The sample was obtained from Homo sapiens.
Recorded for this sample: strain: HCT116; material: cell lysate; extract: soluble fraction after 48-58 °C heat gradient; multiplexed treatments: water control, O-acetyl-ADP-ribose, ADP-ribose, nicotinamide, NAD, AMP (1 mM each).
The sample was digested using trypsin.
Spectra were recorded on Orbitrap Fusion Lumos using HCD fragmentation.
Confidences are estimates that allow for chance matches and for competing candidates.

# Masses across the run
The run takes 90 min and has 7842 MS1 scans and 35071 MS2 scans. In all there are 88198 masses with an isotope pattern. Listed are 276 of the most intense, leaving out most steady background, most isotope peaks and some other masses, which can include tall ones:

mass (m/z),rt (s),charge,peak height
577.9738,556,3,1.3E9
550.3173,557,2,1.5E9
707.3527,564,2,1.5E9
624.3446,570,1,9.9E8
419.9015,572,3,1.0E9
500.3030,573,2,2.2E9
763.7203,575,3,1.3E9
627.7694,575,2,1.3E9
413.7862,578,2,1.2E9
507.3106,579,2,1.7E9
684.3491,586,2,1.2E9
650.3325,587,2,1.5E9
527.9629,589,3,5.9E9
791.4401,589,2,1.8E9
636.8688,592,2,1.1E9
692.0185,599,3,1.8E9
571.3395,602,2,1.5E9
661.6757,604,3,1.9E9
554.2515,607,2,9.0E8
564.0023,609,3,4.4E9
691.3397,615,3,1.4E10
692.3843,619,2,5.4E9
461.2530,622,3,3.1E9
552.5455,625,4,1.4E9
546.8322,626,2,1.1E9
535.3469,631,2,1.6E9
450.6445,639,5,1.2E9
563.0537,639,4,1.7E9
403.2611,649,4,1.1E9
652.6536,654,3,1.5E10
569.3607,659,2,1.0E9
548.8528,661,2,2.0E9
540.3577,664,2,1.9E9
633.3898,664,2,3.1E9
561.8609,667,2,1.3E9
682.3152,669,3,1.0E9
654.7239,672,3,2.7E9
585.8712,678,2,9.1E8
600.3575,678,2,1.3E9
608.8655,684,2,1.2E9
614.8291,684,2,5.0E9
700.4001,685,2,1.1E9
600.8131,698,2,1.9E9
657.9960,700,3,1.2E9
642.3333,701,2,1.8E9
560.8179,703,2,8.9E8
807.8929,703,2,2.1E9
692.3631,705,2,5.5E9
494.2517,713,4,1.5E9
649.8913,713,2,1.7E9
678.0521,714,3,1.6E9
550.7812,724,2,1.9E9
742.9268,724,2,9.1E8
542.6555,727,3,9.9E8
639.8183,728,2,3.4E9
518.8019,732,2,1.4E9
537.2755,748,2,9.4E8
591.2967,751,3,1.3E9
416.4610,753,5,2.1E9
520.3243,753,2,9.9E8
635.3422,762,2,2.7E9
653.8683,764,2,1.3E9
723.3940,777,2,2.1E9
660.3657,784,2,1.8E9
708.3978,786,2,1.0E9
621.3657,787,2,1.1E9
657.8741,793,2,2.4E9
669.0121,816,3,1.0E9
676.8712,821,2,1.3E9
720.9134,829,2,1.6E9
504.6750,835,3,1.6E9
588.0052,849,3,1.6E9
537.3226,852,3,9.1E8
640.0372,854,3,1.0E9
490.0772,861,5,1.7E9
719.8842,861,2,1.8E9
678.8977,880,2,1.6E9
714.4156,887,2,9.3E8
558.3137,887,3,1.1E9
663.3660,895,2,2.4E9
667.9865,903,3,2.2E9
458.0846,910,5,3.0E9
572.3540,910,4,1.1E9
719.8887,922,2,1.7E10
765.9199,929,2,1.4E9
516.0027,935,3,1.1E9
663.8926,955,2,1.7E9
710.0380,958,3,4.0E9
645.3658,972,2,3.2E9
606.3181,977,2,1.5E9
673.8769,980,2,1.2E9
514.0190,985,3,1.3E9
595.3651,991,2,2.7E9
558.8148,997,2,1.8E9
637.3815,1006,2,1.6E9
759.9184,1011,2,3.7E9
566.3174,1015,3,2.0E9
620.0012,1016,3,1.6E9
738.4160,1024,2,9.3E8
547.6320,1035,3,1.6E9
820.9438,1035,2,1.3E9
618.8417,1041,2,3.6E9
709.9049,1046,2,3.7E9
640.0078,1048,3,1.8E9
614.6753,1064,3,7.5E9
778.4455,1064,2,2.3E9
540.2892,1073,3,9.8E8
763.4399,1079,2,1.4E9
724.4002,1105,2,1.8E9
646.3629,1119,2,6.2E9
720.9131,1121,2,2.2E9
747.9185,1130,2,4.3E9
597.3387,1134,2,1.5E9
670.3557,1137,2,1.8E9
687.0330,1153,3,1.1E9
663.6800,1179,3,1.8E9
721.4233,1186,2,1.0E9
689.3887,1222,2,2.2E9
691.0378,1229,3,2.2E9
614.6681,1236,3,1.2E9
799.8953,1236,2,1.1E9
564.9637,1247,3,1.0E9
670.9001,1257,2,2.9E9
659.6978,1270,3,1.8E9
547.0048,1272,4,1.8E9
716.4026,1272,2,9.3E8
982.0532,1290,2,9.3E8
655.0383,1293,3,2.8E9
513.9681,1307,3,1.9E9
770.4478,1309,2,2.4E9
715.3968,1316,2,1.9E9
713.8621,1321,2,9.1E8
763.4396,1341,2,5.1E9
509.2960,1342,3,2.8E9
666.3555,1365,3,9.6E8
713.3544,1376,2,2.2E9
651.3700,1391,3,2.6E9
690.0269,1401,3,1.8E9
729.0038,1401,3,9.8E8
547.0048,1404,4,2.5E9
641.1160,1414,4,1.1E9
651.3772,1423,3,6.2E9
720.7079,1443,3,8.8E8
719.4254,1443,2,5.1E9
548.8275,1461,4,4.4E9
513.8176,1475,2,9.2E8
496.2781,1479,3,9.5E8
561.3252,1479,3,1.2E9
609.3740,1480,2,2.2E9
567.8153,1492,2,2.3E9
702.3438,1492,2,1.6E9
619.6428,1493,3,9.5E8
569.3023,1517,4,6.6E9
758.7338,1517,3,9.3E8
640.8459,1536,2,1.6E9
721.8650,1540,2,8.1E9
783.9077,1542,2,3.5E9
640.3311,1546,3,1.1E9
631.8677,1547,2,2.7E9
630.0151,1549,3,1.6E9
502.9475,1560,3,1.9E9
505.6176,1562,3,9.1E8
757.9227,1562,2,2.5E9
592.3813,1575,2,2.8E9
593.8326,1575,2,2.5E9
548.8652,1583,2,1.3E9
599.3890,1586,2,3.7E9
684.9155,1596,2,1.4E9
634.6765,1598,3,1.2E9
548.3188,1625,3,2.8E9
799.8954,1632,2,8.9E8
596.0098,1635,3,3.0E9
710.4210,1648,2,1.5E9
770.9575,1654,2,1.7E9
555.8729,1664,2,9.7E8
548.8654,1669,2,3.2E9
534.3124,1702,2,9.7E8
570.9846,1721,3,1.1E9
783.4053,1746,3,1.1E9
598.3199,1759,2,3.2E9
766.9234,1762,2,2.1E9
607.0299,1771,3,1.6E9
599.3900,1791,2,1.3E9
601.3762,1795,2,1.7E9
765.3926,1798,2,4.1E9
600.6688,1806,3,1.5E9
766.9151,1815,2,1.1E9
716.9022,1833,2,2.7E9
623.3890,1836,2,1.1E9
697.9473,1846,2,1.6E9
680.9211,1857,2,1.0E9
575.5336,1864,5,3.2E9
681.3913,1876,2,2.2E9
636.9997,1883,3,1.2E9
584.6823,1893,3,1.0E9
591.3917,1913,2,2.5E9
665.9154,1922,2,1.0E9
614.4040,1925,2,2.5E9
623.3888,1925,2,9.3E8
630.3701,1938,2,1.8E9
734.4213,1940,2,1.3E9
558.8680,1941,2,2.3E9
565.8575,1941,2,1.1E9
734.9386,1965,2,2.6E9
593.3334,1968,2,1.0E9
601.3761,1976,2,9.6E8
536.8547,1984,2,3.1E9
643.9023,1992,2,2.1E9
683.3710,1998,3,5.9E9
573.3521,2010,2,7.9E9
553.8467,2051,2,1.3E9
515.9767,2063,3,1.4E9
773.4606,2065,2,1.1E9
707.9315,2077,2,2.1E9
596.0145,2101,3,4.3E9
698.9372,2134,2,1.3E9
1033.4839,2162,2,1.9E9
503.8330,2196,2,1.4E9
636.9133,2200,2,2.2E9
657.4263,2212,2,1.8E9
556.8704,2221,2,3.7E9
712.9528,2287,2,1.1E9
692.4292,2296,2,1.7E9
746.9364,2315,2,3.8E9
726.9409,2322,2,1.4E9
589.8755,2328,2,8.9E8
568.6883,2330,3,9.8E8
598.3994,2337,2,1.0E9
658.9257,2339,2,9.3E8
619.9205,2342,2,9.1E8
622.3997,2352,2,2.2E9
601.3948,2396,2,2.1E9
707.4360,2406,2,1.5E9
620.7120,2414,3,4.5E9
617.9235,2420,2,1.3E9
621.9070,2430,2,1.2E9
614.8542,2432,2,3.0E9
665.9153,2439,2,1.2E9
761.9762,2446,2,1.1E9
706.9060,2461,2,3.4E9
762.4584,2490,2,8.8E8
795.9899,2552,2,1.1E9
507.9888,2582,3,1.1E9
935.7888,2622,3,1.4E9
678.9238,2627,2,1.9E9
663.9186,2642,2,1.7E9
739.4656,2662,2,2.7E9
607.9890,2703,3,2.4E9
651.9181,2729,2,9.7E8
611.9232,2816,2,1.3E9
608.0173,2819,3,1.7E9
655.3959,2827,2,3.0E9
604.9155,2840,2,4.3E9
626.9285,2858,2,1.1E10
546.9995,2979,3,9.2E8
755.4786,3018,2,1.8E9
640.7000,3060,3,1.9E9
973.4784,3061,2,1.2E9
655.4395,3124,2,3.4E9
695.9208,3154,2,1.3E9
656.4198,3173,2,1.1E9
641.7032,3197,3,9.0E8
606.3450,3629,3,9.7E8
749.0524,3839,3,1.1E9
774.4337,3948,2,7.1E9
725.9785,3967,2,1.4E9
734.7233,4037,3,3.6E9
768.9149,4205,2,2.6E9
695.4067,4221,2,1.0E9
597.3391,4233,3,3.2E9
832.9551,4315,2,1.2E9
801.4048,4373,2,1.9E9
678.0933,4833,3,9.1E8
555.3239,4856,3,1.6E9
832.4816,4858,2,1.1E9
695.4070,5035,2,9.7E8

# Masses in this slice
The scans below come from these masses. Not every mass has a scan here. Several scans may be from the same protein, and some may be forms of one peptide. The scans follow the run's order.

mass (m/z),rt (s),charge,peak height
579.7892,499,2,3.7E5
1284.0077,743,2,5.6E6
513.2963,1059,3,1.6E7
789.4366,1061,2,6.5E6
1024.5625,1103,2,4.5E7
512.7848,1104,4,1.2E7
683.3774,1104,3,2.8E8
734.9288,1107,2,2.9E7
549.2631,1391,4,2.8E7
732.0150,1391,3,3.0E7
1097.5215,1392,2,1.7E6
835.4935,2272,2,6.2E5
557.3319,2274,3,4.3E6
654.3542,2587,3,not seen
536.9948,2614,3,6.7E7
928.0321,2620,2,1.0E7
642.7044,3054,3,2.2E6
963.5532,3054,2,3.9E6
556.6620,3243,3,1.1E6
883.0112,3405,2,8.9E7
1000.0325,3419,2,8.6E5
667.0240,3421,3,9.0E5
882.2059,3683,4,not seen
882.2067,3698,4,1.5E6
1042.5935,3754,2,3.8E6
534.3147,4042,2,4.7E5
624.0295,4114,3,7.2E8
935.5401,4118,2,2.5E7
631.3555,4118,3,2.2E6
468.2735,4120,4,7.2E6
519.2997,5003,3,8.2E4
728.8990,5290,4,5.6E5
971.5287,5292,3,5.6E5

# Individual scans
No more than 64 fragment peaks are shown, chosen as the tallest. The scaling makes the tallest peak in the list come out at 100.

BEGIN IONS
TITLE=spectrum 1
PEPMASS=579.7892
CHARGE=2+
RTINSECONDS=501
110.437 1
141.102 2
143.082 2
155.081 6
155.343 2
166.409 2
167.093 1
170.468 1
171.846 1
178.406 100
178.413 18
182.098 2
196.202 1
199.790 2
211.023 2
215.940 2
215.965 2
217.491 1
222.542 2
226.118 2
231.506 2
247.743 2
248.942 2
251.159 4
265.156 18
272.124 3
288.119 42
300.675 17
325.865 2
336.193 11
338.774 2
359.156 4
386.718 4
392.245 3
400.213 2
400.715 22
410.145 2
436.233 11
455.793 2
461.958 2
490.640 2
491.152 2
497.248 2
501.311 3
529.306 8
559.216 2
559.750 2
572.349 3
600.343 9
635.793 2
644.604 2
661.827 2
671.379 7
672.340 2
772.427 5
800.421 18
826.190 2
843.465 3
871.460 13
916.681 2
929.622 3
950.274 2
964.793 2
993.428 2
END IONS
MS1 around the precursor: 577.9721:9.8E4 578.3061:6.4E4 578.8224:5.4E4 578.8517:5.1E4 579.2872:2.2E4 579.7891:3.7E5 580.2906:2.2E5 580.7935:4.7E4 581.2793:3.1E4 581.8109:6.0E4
Best match: [+304.2071]-SHAAEAPGD 0.99
Protein: Ectonucleotide pyrophosphatase/phosphodiesterase family member 1 (ENPP1, P22413)
Interpreted peaks:
288.119 y3
359.156 y4
392.245 b1
529.306 b2
600.343 b3
671.379 b4
336.193 b4 2+
800.421 b5
400.715 b5 2+
871.460 b6
436.233 b6 2+
501.311 a2
572.349 a3
772.427 a5
843.465 a6
226.118 int. APG
272.124 int. AAE

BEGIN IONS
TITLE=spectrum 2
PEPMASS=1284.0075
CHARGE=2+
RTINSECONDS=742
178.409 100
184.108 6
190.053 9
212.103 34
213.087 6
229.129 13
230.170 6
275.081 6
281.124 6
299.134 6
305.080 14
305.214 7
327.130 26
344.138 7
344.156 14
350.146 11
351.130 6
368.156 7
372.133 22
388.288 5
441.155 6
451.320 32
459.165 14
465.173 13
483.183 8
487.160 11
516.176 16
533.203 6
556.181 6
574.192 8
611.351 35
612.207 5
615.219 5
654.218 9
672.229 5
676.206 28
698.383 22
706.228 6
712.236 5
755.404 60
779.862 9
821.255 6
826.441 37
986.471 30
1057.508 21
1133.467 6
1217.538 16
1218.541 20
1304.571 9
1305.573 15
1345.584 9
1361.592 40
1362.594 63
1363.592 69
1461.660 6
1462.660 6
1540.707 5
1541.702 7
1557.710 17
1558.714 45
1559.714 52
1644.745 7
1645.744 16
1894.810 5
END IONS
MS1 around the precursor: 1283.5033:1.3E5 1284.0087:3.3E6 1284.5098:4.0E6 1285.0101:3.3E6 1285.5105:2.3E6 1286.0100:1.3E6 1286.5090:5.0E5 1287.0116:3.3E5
Best match: [+42.0106]-M[+15.9949]DPNC[+57.0215]SC[+57.0215]SPVGSC[+57.0215]AC[+57.0215]AGSC[+57.0215]K[+304.2071] 0.99
Protein: Metallothionein-1X (MT1X, P80297)
Interpreted peaks:
451.320 y1
611.351 y2
698.383 y3
755.404 y4
826.441 y5
986.471 y6
1057.508 y7
1217.538 y8
1304.571 y9
1361.592 y10
1557.710 y12
1644.745 y13
190.053 b1
305.080 b2
516.176 b4
676.206 b5
612.207 b5-CH4SO
327.130 int. DPN
372.133 int. PNC[+57.0215]
459.165 int. PNC[+57.0215]S
487.160 int. DPNC[+57.0215]
706.228 int. PNC[+57.0215]SC[+57.0215]S
305.214 tag ion
1218.541 y8 M+1
1362.594 y10 M+1
1363.592 y10 M+2

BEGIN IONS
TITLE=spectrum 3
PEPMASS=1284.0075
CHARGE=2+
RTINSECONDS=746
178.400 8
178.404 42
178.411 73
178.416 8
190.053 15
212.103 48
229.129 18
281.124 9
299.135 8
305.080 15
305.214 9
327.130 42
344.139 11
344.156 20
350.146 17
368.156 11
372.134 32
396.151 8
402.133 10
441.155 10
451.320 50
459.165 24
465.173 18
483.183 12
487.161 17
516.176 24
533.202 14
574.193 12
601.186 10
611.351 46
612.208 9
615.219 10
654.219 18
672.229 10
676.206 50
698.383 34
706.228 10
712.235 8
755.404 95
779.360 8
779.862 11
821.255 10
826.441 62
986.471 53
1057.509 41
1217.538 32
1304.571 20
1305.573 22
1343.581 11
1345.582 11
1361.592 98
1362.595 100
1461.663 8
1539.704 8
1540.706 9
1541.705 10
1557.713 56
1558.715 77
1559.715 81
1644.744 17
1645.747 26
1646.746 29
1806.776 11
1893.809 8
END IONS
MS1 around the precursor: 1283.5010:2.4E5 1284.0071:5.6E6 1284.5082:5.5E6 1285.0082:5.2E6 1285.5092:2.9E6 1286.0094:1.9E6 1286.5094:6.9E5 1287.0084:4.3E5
Same precursor as scan 2 and at about the same time. The peaks in common include that scan's y5, y6, y7, y8, y9, y10, y12 and y13.
Best match: [+42.0106]-M[+15.9949]DPNC[+57.0215]SC[+57.0215]SPVGSC[+57.0215]AC[+57.0215]AGSC[+57.0215]K[+304.2071] 0.99
Protein: Metallothionein-1X (MT1X, P80297)
Interpreted peaks:
451.320 y1
611.351 y2
698.383 y3
755.404 y4
826.441 y5
986.471 y6
1057.509 y7
1217.538 y8
1304.571 y9
1361.592 y10
1557.713 y12
779.360 y12 2+
1644.744 y13
190.053 b1
305.080 b2
402.133 b3
516.176 b4
676.206 b5
1343.581 y10-H2O
1539.704 y12-H2O
612.208 b5-CH4SO
212.103 int. PN
327.130 int. DPN
372.134 int. PNC[+57.0215]
459.165 int. PNC[+57.0215]S
487.161 int. DPNC[+57.0215]
706.228 int. PNC[+57.0215]SC[+57.0215]S
305.214 tag ion
779.862 y12 2+ M+1
1305.573 y9 M+1
1362.595 y10 M+1
1540.706 y12-H2O M+1
1541.705 y12-H2O M+2
1558.715 y12 M+1
1559.715 y12 M+2
1645.747 y13 M+1
1646.746 y13 M+2

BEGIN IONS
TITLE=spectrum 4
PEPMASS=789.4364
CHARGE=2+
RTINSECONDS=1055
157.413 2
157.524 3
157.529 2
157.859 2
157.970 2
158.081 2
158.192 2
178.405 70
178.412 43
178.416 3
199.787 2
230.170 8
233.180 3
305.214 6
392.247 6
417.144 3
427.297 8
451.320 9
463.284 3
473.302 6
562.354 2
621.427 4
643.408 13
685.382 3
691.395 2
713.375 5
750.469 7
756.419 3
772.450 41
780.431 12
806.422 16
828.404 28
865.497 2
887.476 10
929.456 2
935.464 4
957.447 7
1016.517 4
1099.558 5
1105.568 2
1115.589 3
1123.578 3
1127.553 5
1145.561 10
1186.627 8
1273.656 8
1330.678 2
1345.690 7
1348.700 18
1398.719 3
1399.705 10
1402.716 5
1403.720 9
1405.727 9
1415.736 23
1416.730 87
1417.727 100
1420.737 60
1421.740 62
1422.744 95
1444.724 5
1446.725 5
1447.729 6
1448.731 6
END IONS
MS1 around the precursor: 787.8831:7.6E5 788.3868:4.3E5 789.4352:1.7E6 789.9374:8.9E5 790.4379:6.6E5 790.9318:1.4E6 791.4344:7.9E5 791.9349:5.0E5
Best match: [+304.2071]-SAVEDEGLK[+304.2071], carrying a sodium ion in place of a proton (+21.982 Da) at an undetermined site 0.40
Protein: Heat shock 70 kDa protein 1A (HSPA1A, P0DMV8), if the peptide is right
Interpreted peaks:
451.320 y1
621.427 y3
772.450 y4
887.476 y5
1016.517 y6
1115.589 y7
1186.627 y8
392.247 b1
463.284 b2
562.354 b3
691.395 b4
806.422 b5
957.447 b6
1127.553 b8
929.456 a6
1099.558 a8
780.431 p-H2O 2+
305.214 tag ion

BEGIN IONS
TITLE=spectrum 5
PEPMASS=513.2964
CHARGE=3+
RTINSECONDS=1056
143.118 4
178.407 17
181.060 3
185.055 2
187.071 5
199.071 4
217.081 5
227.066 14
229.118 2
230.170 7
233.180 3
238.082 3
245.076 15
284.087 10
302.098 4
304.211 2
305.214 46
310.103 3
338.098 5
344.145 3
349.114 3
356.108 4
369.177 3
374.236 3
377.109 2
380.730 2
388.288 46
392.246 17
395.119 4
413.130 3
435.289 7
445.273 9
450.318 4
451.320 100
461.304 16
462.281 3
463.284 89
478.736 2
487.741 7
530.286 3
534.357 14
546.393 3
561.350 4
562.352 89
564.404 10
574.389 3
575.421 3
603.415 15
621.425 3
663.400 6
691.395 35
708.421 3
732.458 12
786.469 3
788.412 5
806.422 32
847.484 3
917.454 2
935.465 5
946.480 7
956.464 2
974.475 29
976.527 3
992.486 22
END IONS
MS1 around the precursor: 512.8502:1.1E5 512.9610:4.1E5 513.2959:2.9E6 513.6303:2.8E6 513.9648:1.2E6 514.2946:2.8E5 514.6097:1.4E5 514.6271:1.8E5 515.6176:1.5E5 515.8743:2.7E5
Best match: no reliable match

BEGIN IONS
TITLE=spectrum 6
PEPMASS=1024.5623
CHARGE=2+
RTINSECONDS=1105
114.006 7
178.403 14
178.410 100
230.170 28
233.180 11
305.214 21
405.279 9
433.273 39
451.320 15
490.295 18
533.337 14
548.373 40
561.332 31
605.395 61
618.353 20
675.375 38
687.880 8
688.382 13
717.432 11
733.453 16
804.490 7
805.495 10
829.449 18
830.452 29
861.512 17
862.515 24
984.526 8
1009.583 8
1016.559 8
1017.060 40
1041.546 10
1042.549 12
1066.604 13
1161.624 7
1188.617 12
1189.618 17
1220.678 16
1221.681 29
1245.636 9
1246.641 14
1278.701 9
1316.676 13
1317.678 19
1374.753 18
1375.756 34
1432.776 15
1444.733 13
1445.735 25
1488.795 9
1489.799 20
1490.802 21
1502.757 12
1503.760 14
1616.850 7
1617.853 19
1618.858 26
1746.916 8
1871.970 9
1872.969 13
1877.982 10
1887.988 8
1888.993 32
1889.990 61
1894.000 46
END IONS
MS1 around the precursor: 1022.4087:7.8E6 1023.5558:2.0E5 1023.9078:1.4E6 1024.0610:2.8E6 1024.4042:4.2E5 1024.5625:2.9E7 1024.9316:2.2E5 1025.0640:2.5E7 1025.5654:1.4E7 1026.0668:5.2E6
Best match: [+304.2071]-QGAGGPGPGGFGAQGPK[+304.2071] 0.99
Protein: Heat shock 70 kDa protein 1A (HSPA1A, P0DMV8)
Interpreted peaks:
451.320 y1
548.373 y2
605.395 y3
733.453 y4
804.490 y5
861.512 y6
433.273 b1
490.295 b2
561.332 b3
618.353 b4
675.375 b5
829.449 b7
405.279 a1
533.337 a3
305.214 tag ion

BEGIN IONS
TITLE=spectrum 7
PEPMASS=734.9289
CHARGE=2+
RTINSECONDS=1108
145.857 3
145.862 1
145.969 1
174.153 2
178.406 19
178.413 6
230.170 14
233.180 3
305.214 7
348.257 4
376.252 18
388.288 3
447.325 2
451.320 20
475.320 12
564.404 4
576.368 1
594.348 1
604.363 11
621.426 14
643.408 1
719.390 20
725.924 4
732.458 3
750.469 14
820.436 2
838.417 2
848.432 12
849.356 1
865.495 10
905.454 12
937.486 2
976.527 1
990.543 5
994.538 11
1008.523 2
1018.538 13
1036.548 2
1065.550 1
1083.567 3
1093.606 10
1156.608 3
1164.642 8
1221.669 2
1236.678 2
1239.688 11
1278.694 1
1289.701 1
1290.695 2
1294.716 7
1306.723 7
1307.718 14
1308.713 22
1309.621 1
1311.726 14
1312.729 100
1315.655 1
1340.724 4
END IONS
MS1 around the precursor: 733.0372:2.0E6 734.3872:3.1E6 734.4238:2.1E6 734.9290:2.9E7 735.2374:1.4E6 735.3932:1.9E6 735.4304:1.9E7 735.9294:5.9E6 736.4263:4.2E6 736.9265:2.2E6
Best match: [+304.2071]-AVEDEGLK[+304.2071] 0.99
Protein: Heat shock 70 kDa protein 1A (HSPA1A, P0DMV8)
Interpreted peaks:
451.320 y1
564.404 y2
621.426 y3
750.469 y4
865.495 y5
994.538 y6
1093.606 y7
376.252 b1
475.320 b2
604.363 b3
719.390 b4
848.432 b5
905.454 b6
1018.538 b7
732.458 y4-H2O
976.527 y6-H2O
348.257 a1
447.325 a2
576.368 a3
820.436 a5
990.543 a7
725.924 p-H2O 2+
305.214 tag ion

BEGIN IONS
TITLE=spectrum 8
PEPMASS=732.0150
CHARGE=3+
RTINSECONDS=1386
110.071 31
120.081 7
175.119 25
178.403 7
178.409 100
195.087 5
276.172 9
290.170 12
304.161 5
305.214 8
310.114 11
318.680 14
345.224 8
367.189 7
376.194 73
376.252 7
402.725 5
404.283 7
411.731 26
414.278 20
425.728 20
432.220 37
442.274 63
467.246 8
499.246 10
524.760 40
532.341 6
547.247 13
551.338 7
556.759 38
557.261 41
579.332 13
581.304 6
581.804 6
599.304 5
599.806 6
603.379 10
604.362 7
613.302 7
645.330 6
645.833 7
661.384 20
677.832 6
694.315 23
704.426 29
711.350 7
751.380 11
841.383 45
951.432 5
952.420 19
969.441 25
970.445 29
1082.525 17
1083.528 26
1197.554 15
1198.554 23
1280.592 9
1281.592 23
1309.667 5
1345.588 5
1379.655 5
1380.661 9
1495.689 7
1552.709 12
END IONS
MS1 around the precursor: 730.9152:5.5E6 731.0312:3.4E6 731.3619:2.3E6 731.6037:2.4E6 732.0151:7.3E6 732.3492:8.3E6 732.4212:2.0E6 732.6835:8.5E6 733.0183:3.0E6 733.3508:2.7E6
Best match: [+304.2071]-HHGDVM[+15.9949]DLQFFDQER 0.99
Protein: Nucleoporin Nup43 (NUP43, Q8NFH3)
Interpreted peaks:
175.119 y1
304.161 y2
432.220 y3
547.247 y4
694.315 y5
841.383 y6
969.441 y7
1082.525 y8
1197.554 y9
442.274 b1
579.332 b2
290.170 b2 2+
318.680 b3 2+
751.380 b4
376.194 b4 2+
425.728 b5 2+
499.246 b6 2+
556.759 b7 2+
613.302 b8 2+
951.432 y7-H2O
952.420 y7-NH3
1280.592 y10-CH4SO
1379.655 y11-CH4SO
367.189 b4-H2O 2+
414.278 a1
551.338 a2
195.087 int. HG
310.114 int. HGD
110.071 H immonium
120.081 F immonium
305.214 tag ion
557.261 b7 2+ M+1
970.445 y7 M+1

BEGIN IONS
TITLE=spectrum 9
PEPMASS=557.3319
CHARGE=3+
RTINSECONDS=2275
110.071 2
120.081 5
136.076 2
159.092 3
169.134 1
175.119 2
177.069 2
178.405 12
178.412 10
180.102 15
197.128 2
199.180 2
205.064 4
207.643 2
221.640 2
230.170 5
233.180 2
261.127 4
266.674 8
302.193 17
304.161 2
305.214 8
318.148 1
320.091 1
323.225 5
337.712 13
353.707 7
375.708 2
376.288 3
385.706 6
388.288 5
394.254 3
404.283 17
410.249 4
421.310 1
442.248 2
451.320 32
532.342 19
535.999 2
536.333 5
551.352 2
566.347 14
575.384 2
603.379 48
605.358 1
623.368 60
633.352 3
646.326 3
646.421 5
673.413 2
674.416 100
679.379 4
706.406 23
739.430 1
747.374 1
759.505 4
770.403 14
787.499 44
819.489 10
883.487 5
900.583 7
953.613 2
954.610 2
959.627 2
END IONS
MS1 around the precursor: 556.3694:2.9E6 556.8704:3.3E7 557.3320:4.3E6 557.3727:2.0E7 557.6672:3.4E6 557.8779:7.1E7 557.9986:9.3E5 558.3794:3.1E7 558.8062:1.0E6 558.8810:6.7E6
Best match: [+304.2071]-VQAAILM[+15.9949]GDK[+304.2071] 0.99
Protein: Heat shock 70 kDa protein 1A (HSPA1A, P0DMV8) (or a close relative)
Interpreted peaks:
451.320 y1
566.347 y2
623.368 y3
770.403 y4
385.706 y4 2+
883.487 y5
442.248 y5 2+
404.283 b1
532.342 b2
603.379 b3
674.416 b4
787.499 b5
900.583 b6
605.358 y3-H2O
706.406 y4-CH4SO
353.707 y4-CH4SO 2+
819.489 y5-CH4SO
410.249 y5-CH4SO 2+
376.288 a1
575.384 a3
646.421 a4
759.505 a5
535.999 p-CH4SO 3+
177.069 int. M[+15.9949]G-CO
205.064 int. M[+15.9949]G
261.127 int. LM[+15.9949]
318.148 int. LM[+15.9949]G
320.091 int. M[+15.9949]GD
305.214 tag ion

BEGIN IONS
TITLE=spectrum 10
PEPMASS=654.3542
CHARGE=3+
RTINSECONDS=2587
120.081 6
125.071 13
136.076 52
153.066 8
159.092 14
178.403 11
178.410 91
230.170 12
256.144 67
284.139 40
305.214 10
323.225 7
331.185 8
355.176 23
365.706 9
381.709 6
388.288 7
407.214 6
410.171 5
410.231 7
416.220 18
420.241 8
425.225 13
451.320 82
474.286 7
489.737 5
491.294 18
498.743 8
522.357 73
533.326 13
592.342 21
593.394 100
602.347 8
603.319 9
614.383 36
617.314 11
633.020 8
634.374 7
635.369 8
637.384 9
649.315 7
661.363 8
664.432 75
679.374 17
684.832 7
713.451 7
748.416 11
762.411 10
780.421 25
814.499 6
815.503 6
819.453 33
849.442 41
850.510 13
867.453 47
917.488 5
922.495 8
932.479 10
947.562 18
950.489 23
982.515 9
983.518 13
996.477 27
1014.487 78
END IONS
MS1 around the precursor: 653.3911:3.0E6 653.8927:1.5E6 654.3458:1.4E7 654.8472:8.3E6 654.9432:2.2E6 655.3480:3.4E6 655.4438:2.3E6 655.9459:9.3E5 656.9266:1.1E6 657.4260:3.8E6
Best match: [+304.2071]-WTSTSM[+15.9949]PWAAAK[+304.2071] 0.99
Protein: Isoaspartyl peptidase/L-asparaginase (ASRGL1, Q7L266)
Interpreted peaks:
451.320 y1
522.357 y2
593.394 y3
664.432 y4
850.510 y5
947.562 y6
474.286 y6 2+
491.294 b1
592.342 b2
679.374 b3
780.421 b4
867.453 b5
1014.487 b6
661.363 b3-H2O
762.411 b4-H2O
849.442 b5-H2O
950.489 b6-CH4SO
996.477 b6-H2O
633.020 p-CH4SO 3+
256.144 int. PW-CO
284.139 int. PW
355.176 int. PWA
159.092 W immonium
305.214 tag ion
Further peaks fit a co-eluting peptide: [+304.2071]-DISQAYYTVYK[+304.2071] [z=3] - b2 533.326, y2 614.383, y3 713.451, b4 748.416, y4 814.499, b5 819.453, b6 982.515

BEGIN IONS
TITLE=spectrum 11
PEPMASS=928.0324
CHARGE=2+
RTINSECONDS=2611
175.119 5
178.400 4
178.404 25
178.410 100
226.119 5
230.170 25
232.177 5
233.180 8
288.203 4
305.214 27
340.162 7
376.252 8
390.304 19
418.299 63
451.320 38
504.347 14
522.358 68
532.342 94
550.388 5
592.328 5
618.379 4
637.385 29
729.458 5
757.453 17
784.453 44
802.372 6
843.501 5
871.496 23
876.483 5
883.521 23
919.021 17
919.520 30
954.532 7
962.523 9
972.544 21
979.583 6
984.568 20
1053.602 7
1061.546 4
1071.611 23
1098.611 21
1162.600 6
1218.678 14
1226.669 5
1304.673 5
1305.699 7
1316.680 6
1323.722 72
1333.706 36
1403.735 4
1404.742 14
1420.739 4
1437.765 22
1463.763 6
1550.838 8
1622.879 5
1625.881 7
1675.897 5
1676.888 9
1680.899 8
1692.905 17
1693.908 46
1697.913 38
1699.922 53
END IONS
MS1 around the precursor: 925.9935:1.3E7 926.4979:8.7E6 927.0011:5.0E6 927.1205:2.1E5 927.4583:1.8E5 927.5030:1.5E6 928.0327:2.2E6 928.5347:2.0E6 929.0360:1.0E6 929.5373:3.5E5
Best match: [+304.2071]-LNPQNTVFDAK[+304.2071] 0.99
Protein: Heat shock 70 kDa protein 1A (HSPA1A, P0DMV8)
Interpreted peaks:
451.320 y1
522.358 y2
637.385 y3
784.453 y4
883.521 y5
984.568 y6
1098.611 y7
1226.669 y8
1323.722 y9
1437.765 y10
418.299 b1
532.342 b2
757.453 b4
871.496 b5
972.544 b6
1071.611 b7
1218.678 b8
1333.706 b9
1404.742 b10
1420.739 y10-NH3
954.532 b6-H2O
1053.602 b7-H2O
1316.680 b9-NH3
390.304 a1
504.347 a2
729.458 a4
843.501 a5
919.021 p-H2O 2+
919.520 p-NH3 2+
226.119 int. PQ
340.162 int. NPQ
305.214 tag ion

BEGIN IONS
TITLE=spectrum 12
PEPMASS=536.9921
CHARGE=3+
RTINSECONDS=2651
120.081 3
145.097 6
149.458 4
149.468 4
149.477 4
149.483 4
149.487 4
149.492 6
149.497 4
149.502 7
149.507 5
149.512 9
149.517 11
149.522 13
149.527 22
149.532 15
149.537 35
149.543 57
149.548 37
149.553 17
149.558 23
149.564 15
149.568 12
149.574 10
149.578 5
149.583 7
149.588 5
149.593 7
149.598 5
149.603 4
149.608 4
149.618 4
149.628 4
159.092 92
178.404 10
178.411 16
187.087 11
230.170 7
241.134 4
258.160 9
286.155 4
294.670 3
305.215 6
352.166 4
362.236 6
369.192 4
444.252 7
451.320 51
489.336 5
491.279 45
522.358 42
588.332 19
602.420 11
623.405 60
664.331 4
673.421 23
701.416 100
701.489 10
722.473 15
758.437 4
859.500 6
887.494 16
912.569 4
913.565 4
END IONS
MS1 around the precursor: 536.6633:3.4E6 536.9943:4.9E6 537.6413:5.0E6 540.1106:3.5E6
Best match: [+304.2071]-GEPIWVTAK[+304.2071] 0.99
Protein: Ectonucleotide pyrophosphatase/phosphodiesterase family member 1 (ENPP1, P22413)
Interpreted peaks:
451.320 y1
522.358 y2
623.405 y3
722.473 y4
362.236 b1
491.279 b2
588.332 b3
701.416 b4
887.494 b5
673.421 a4
859.500 a5
258.160 int. WV-CO
286.155 int. WV
159.092 W immonium
305.215 tag ion

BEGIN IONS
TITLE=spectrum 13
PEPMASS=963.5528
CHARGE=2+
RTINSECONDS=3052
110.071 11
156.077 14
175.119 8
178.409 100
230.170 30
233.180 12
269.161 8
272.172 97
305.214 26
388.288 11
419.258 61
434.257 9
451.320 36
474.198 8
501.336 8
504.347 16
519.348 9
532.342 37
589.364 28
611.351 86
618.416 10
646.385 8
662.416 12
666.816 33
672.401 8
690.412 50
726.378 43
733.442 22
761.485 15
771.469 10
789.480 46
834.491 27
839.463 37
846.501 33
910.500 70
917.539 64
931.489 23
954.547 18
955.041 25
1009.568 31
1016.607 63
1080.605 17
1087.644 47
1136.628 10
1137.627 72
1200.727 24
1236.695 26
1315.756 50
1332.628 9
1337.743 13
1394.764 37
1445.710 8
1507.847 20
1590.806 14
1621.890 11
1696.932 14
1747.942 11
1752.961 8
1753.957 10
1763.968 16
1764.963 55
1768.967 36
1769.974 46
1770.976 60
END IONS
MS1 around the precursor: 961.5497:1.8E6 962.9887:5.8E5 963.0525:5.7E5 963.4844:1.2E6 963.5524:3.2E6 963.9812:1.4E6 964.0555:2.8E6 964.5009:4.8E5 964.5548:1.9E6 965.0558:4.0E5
Best match: [+304.2071]-NLGTVGAVALDC[+57.0215]K[+304.2071] 0.99
Protein: Isoaspartyl peptidase/L-asparaginase (ASRGL1, Q7L266)
Interpreted peaks:
451.320 y1
611.351 y2
726.378 y3
839.463 y4
910.500 y5
1009.568 y6
1080.605 y7
1137.627 y8
1236.695 y9
1337.743 y10
1394.764 y11
1507.847 y12
419.258 b1
532.342 b2
589.364 b3
690.412 b4
789.480 b5
846.501 b6
917.539 b7
1016.607 b8
1087.644 b9
1200.727 b10
1315.756 b11
672.401 b4-H2O
771.469 b5-H2O
504.347 a2
662.416 a4
761.485 a5
954.547 p-H2O 2+
955.041 p-NH3 2+
305.214 tag ion

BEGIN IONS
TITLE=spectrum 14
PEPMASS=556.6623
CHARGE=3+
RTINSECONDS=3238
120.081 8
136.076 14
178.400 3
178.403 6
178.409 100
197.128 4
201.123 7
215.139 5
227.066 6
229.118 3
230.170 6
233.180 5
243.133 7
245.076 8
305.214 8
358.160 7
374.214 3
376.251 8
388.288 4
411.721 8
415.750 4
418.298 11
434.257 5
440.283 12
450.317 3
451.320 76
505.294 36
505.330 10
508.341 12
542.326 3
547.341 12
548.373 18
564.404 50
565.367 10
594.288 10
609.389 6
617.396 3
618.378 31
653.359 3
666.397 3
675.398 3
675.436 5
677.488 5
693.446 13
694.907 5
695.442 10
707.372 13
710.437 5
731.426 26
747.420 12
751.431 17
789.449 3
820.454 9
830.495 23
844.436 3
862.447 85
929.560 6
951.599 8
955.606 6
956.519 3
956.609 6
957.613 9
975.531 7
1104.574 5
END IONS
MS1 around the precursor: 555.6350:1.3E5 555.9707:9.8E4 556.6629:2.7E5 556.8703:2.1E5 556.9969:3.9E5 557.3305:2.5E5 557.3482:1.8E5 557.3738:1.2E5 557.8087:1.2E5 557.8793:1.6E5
Best match: [+304.2071]-AEIEDLELK[+304.2071] 0.99
Protein: Transcription factor E2F5 (E2F5, Q15329)
Interpreted peaks:
451.320 y1
564.404 y2
693.446 y3
376.251 b1
505.294 b2
618.378 b3
747.420 b4
862.447 b5
975.531 b6
1104.574 b7
675.436 y3-H2O
844.436 b5-H2O
201.123 int. DL-CO
215.139 int. EI-CO
227.066 int. ED-H2O
229.118 int. DL
243.133 int. EI
245.076 int. ED
358.160 int. IED
305.214 tag ion

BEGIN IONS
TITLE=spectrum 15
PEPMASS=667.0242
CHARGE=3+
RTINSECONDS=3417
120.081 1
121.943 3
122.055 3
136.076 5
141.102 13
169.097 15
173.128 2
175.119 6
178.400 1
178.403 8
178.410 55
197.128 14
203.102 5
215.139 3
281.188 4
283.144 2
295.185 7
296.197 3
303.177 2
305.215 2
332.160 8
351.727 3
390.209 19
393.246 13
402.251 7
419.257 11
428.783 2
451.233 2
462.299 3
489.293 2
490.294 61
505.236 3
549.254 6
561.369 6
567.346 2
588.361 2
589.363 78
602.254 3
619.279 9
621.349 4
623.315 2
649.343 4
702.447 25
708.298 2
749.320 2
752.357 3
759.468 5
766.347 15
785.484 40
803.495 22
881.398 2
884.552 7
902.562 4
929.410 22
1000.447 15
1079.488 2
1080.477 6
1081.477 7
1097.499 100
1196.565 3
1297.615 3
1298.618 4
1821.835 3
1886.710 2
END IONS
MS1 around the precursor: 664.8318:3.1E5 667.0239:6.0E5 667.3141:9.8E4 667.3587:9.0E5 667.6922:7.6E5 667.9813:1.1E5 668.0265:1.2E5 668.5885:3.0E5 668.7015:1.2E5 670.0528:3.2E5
Best match: [+304.2071]-NAVITVPAYFNDSQR 0.99
Protein: Heat shock 70 kDa protein 1A (HSPA1A, P0DMV8) (or a close relative)
Interpreted peaks:
175.119 y1
303.177 y2
390.209 y3
505.236 y4
619.279 y5
766.347 y6
929.410 y7
1000.447 y8
1097.499 y9
549.254 y9 2+
1196.565 y10
1297.615 y11
419.257 b1
490.294 b2
589.363 b3
702.447 b4
803.495 b5
902.562 b6
602.254 y5-NH3
749.320 y6-NH3
1079.488 y9-H2O
1080.477 y9-NH3
785.484 b5-H2O
884.552 b6-H2O
462.299 a2
561.369 a3
141.102 int. PA-CO
169.097 int. PA
197.128 int. VP
215.139 int. IT
332.160 int. PAY
708.298 int. PAYFND
120.081 F immonium
136.076 Y immonium
305.215 tag ion
1081.477 y9-NH3 M+1
1298.618 y11 M+1

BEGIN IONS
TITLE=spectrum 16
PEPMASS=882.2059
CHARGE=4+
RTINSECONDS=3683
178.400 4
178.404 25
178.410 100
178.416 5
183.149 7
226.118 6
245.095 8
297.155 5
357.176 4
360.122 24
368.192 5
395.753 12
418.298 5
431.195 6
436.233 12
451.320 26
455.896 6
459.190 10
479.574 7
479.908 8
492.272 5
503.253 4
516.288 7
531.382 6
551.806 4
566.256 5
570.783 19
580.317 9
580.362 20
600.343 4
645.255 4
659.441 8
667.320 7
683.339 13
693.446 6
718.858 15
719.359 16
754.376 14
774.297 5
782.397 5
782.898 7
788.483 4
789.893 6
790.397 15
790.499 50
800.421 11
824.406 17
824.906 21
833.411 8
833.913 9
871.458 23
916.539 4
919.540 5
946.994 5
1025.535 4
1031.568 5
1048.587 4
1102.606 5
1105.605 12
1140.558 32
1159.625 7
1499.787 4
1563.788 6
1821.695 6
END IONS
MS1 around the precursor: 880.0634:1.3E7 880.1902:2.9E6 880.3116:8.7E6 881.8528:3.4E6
Against scan 1, the neutral mass is about 2367.23 Da heavier. Recurring here: that scan's b3, b5, b6 and b6 2+.
Best match: [+304.2071]-SHAAEAPGDPQAAASLLAPM[+15.9949]DVGEEPLEK[+304.2071] 0.99
Protein: Ectonucleotide pyrophosphatase/phosphodiesterase family member 1 (ENPP1, P22413)
Interpreted peaks:
451.320 y1
580.362 y2
693.446 y3
790.499 y4
395.753 y4 2+
919.540 y5
1048.587 y6
1105.605 y7
1563.788 y11
782.397 y11 2+
600.343 b3
800.421 b5
871.458 b6
436.233 b6 2+
1025.535 b8
1140.558 b9
570.783 b9 2+
683.339 b11 2+
718.858 b12 2+
754.376 b13 2+
789.893 b14 2+
833.411 b15 2+
1499.787 y11-CH4SO
824.406 b15-H2O 2+
226.118 int. PQ
245.095 int. PM[+15.9949]
297.155 int. PQA
360.122 int. PM[+15.9949]D
368.192 int. PQAA
459.190 int. PM[+15.9949]DV
566.256 int. PGDPQA
645.255 int. PM[+15.9949]DVGE
719.359 b12 2+ M+1
782.898 y11 2+ M+1
824.906 b15-H2O 2+ M+1
833.913 b15 2+ M+1

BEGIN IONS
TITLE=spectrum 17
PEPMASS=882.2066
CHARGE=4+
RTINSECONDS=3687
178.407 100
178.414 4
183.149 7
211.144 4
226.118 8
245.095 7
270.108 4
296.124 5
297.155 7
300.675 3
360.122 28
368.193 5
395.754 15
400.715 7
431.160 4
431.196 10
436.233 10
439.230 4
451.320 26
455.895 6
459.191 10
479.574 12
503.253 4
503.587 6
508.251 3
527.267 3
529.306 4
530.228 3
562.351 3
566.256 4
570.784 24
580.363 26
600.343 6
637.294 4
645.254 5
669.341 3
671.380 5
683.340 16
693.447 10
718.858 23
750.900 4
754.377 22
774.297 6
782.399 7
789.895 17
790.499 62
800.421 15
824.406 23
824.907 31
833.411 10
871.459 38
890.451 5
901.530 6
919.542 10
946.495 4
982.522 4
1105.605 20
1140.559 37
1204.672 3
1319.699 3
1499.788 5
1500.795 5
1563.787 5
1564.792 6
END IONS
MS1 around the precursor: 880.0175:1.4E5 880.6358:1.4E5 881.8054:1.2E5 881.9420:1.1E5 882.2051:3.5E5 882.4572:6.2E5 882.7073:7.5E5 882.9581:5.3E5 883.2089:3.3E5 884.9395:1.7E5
The same precursor as scan 16 and at about the same time. Recurring here: scan 16's y2, y3, y4, y4 2+, y5, y7, y11 and y11 2+.
Best match: [+304.2071]-SHAAEAPGDPQAAASLLAPM[+15.9949]DVGEEPLEK[+304.2071] 0.99
Protein: Ectonucleotide pyrophosphatase/phosphodiesterase family member 1 (ENPP1, P22413)
Interpreted peaks:
451.320 y1
580.363 y2
693.447 y3
790.499 y4
395.754 y4 2+
919.542 y5
1105.605 y7
1204.672 y8
1319.699 y9
1563.787 y11
782.399 y11 2+
529.306 b2
600.343 b3
300.675 b3 2+
671.380 b4
800.421 b5
400.715 b5 2+
871.459 b6
436.233 b6 2+
1140.559 b9
570.784 b9 2+
683.340 b11 2+
718.858 b12 2+
754.377 b13 2+
789.895 b14 2+
833.411 b15 2+
946.495 b17 2+
562.351 y2-H2O
901.530 y5-H2O
1499.788 y11-CH4SO
824.406 b15-H2O 2+
183.149 int. PL-CO
211.144 int. PL
226.118 int. PQ
245.095 int. PM[+15.9949]
270.108 int. PGD
297.155 int. PQA
360.122 int. PM[+15.9949]D
368.193 int. PQAA
431.160 int. APM[+15.9949]D
439.230 int. PQAAA
459.191 int. PM[+15.9949]DV
566.256 int. PGDPQA
645.254 int. PM[+15.9949]DVGE
824.907 b15-H2O 2+ M+1
1500.795 y11-CH4SO M+1
1564.792 y11 M+1

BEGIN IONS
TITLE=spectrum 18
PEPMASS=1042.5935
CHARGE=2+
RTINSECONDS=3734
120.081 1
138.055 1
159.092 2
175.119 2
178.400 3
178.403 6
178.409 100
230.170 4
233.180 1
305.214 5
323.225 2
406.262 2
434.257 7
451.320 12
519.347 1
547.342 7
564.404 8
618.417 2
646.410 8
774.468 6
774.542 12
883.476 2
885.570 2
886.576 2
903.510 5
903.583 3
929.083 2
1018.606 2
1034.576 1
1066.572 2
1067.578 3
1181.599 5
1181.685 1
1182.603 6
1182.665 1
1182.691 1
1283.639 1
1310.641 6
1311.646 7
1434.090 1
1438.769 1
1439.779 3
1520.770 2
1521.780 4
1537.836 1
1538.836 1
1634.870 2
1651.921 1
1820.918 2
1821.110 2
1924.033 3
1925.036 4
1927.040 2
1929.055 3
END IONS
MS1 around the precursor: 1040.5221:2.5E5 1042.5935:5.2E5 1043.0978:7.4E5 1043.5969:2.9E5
Best match: [+304.2071]-ELVQEYDEPILK[+304.2071] 0.99
Protein: Nucleosome assembly protein 1-like 4 (NAP1L4, Q99733)
Interpreted peaks:
451.320 y1
564.404 y2
774.542 y4
903.583 y5
1018.606 y6
1438.769 y9
1537.836 y10
434.257 b1
547.342 b2
646.410 b3
774.468 b4
903.510 b5
1066.572 b6
1181.599 b7
1310.641 b8
1520.770 b10
885.570 y5-H2O
406.262 a1
519.347 a2
618.417 a3
305.214 tag ion
886.576 y5-H2O M+1
1067.578 b6 M+1
1182.603 b7 M+1
1311.646 b8 M+1
1538.836 y10 M+1

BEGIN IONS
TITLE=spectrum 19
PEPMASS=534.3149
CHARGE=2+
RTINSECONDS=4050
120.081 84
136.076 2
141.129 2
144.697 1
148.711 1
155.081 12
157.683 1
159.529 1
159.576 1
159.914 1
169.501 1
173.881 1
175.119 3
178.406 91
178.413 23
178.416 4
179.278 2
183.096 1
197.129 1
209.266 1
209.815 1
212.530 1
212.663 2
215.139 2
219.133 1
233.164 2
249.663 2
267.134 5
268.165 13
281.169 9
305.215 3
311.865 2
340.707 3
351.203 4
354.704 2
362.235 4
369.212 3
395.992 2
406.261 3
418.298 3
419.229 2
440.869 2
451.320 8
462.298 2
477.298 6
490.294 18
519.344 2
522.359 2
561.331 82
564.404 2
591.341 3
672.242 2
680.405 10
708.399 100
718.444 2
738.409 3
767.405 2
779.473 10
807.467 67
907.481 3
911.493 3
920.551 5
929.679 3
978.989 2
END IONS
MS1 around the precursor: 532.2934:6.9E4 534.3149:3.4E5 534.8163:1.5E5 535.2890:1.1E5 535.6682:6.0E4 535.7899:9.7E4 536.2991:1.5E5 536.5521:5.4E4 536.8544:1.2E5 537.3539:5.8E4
Best match: not identified

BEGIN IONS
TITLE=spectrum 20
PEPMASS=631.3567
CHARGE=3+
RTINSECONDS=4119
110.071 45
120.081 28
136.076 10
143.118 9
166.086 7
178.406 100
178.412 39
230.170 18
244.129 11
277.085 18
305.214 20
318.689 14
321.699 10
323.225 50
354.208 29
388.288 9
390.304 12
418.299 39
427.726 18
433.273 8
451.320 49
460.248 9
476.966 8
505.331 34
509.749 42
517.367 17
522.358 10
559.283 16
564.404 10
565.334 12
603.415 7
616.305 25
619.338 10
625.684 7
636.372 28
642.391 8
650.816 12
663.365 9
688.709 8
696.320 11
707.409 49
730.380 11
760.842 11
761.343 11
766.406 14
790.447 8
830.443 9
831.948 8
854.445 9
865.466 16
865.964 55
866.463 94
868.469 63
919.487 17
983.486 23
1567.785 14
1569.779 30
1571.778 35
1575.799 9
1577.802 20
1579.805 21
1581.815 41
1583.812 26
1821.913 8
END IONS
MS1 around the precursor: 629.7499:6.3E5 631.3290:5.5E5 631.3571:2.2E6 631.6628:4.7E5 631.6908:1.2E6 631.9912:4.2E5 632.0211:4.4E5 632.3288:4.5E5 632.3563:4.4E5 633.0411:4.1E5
Best match: not identified

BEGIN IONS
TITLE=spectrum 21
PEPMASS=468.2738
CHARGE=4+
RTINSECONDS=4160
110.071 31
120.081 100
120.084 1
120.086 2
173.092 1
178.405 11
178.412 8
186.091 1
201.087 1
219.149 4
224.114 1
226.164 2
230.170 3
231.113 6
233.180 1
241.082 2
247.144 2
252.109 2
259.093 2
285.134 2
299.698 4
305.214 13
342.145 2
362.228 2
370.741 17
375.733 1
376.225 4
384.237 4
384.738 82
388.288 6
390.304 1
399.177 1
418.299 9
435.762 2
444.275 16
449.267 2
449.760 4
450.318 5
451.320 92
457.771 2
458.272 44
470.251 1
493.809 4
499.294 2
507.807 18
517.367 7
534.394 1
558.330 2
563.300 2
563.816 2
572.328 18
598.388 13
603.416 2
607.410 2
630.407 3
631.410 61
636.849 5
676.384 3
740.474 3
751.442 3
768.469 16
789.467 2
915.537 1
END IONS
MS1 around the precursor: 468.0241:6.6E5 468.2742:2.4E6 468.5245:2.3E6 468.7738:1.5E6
Best match: [+304.2071]-LVNHFVEEFK[+304.2071] 0.99
Protein: Heat shock 70 kDa protein 1A (HSPA1A, P0DMV8)
Interpreted peaks:
451.320 y1
226.164 y1 2+
598.388 y2
299.698 y2 2+
418.299 b1
517.367 b2
631.410 b3
768.469 b4
384.738 b4 2+
915.537 b5
458.272 b5 2+
507.807 b6 2+
572.328 b7 2+
636.849 b8 2+
751.442 b4-NH3
375.733 b4-H2O 2+
376.225 b4-NH3 2+
449.267 b5-H2O 2+
449.760 b5-NH3 2+
499.294 b6-NH3 2+
563.816 b7-NH3 2+
390.304 a1
603.416 a3
740.474 a4
219.149 int. FV-CO
224.114 int. NH-CO
241.082 int. EE-H2O
247.144 int. FV
252.109 int. NH
259.093 int. EE
285.134 int. HF
399.177 int. NHF
110.071 H immonium
120.081 F immonium
305.214 tag ion

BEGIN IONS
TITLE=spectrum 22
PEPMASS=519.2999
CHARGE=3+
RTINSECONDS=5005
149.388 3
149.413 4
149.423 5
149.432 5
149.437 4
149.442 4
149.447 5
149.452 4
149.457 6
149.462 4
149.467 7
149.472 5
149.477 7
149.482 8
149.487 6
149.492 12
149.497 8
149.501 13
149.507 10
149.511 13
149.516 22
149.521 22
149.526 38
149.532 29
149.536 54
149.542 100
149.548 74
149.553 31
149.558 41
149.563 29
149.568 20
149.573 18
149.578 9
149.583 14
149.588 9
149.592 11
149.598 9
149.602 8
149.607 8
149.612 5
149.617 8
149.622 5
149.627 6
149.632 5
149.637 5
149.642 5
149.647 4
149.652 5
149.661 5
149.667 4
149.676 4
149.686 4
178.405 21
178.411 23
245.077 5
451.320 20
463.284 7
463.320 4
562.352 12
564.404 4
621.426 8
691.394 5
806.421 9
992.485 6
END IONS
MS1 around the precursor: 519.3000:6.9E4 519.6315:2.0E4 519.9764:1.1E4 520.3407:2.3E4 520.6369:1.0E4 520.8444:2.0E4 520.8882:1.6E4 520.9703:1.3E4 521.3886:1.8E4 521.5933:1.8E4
Relative to scan 7, the neutral mass is about 87.03 Da heavier. The peaks in common include scan 7's y1, y2 and y3. Moved by the same mass: scan 7's b1 to 463.284 (b2 here), b2 to 562.352 (b3 here), b3 to 691.394 (b4 here), b4 to 806.421 (b5 here), b6 to 992.485 (b7 here).
Best match: [+304.2071]-SAVEDEGLK[+304.2071] 0.90
Protein: Heat shock 70 kDa protein 1A (HSPA1A, P0DMV8)
Interpreted peaks:
451.320 y1
564.404 y2
621.426 y3
463.284 b2
562.352 b3
691.394 b4
806.421 b5
992.485 b7

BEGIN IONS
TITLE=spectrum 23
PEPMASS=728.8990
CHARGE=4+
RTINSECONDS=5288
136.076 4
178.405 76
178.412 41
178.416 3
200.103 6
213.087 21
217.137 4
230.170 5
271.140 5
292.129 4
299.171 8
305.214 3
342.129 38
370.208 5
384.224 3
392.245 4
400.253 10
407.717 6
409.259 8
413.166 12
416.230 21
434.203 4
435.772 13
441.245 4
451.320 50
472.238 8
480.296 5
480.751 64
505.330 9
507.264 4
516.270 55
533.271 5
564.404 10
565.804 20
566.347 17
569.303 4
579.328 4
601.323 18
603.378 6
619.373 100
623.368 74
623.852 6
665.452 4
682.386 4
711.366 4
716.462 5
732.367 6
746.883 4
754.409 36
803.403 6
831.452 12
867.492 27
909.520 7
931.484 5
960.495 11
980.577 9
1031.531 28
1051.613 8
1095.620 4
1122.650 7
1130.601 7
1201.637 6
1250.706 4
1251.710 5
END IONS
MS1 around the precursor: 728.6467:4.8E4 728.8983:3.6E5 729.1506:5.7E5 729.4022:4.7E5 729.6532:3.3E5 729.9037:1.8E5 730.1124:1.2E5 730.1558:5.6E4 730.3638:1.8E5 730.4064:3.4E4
Compared with scan 9, the neutral mass is about 1242.59 Da heavier. The peaks in common include that scan's y1, y2 and y3.
Best match: [+304.2071]-SINPDEAVAYGAAVQAAILMGDK[+304.2071] 0.99
Protein: Heat shock 70 kDa protein 1A (HSPA1A, P0DMV8) (or a close relative)
Interpreted peaks:
451.320 y1
566.347 y2
623.368 y3
754.409 y4
867.492 y5
980.577 y6
1051.613 y7
1122.650 y8
1250.706 y9
392.245 b1
505.330 b2
619.373 b3
831.452 b5
960.495 b6
1031.531 b7
1130.601 b8
1201.637 b9
200.103 int. QA
213.087 int. PD
271.140 int. QAA
292.129 int. AYG
299.171 int. AVQ
342.129 int. PDE
370.208 int. AAVQ
384.224 int. QAAI
413.166 int. PDEA
136.076 Y immonium
305.214 tag ion
1251.710 y9 M+1

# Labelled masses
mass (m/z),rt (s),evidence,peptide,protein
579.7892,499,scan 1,[+304.2071]-SHAAEAPGD,ENPP1
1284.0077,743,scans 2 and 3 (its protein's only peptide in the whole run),[+42.0106]-M[+15.9949]DPNC[+57.0215]SC[+57.0215]SPVGSC[+57.0215]AC[+57.0215]AGSC[+57.0215]K[+304.2071],MT1X (rests on one peptide)
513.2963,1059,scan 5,no label,-
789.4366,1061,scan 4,[+304.2071]-SAVEDEGLK[+304.2071] with a sodium ion in place of a proton (+21.982 Da); the site is not settled (only a guess),"HSPA1A, if the peptide is right"
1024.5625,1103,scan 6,[+304.2071]-QGAGGPGPGGFGAQGPK[+304.2071],HSPA1A
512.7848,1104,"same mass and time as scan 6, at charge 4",[+304.2071]-QGAGGPGPGGFGAQGPK[+304.2071],HSPA1A
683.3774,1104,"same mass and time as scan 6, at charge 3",[+304.2071]-QGAGGPGPGGFGAQGPK[+304.2071],HSPA1A
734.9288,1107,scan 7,[+304.2071]-AVEDEGLK[+304.2071],HSPA1A
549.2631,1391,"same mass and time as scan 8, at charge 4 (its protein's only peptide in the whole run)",[+304.2071]-HHGDVM[+15.9949]DLQFFDQER,NUP43 (rests on one peptide)
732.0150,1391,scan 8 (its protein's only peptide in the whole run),[+304.2071]-HHGDVM[+15.9949]DLQFFDQER,NUP43 (rests on one peptide)
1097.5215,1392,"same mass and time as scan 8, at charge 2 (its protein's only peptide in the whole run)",[+304.2071]-HHGDVM[+15.9949]DLQFFDQER,NUP43 (rests on one peptide)
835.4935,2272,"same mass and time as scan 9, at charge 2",[+304.2071]-VQAAILM[+15.9949]GDK[+304.2071],HSPA1A (or a close relative)
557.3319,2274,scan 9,[+304.2071]-VQAAILM[+15.9949]GDK[+304.2071],HSPA1A (or a close relative)
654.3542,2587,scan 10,[+304.2071]-WTSTSM[+15.9949]PWAAAK[+304.2071],ASRGL1
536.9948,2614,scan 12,[+304.2071]-GEPIWVTAK[+304.2071],ENPP1
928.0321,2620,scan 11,[+304.2071]-LNPQNTVFDAK[+304.2071],HSPA1A
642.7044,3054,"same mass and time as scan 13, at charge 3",[+304.2071]-NLGTVGAVALDC[+57.0215]K[+304.2071],ASRGL1
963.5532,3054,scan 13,[+304.2071]-NLGTVGAVALDC[+57.0215]K[+304.2071],ASRGL1
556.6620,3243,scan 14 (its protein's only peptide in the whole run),[+304.2071]-AEIEDLELK[+304.2071],E2F5 (rests on one peptide)
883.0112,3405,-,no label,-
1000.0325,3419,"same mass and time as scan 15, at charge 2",[+304.2071]-NAVITVPAYFNDSQR,HSPA1A (or a close relative)
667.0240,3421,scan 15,[+304.2071]-NAVITVPAYFNDSQR,HSPA1A (or a close relative)
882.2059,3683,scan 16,[+304.2071]-SHAAEAPGDPQAAASLLAPM[+15.9949]DVGEEPLEK[+304.2071],ENPP1
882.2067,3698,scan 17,[+304.2071]-SHAAEAPGDPQAAASLLAPM[+15.9949]DVGEEPLEK[+304.2071],ENPP1
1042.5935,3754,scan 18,[+304.2071]-ELVQEYDEPILK[+304.2071],NAP1L4
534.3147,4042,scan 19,no label,-
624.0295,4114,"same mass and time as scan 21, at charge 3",[+304.2071]-LVNHFVEEFK[+304.2071],HSPA1A
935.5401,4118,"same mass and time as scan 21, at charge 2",[+304.2071]-LVNHFVEEFK[+304.2071],HSPA1A
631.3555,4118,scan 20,no label,-
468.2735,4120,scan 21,[+304.2071]-LVNHFVEEFK[+304.2071],HSPA1A
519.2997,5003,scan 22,[+304.2071]-SAVEDEGLK[+304.2071],HSPA1A
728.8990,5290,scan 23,[+304.2071]-SINPDEAVAYGAAVQAAILMGDK[+304.2071],HSPA1A (or a close relative)
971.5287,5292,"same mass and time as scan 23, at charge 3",[+304.2071]-SINPDEAVAYGAAVQAAILMGDK[+304.2071],HSPA1A (or a close relative)

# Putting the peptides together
- Scans 1, 12, 16 and 17: 3 peptides of Ectonucleotide pyrophosphatase/phosphodiesterase family member 1 (ENPP1, P22413). These scans cover residues 34-62 and 303-311 of its 925 residues.
- Scans 6, 7, 9, 11, 15, 21, 22 and 23: 8 peptides of Heat shock 70 kDa protein 1A (HSPA1A, P0DMV8). These scans cover residues 61-71, 141-155, 237-246, 362-384, 551-559 and 612-628 of its 641 residues. 3 of the peptides could also come from a close relative. Scan 4 may belong here too.
- Scans 10 and 13: 2 peptides of Isoaspartyl peptidase/L-asparaginase (ASRGL1, Q7L266). These scans cover residues 165-177 and 278-289 of its 308 residues.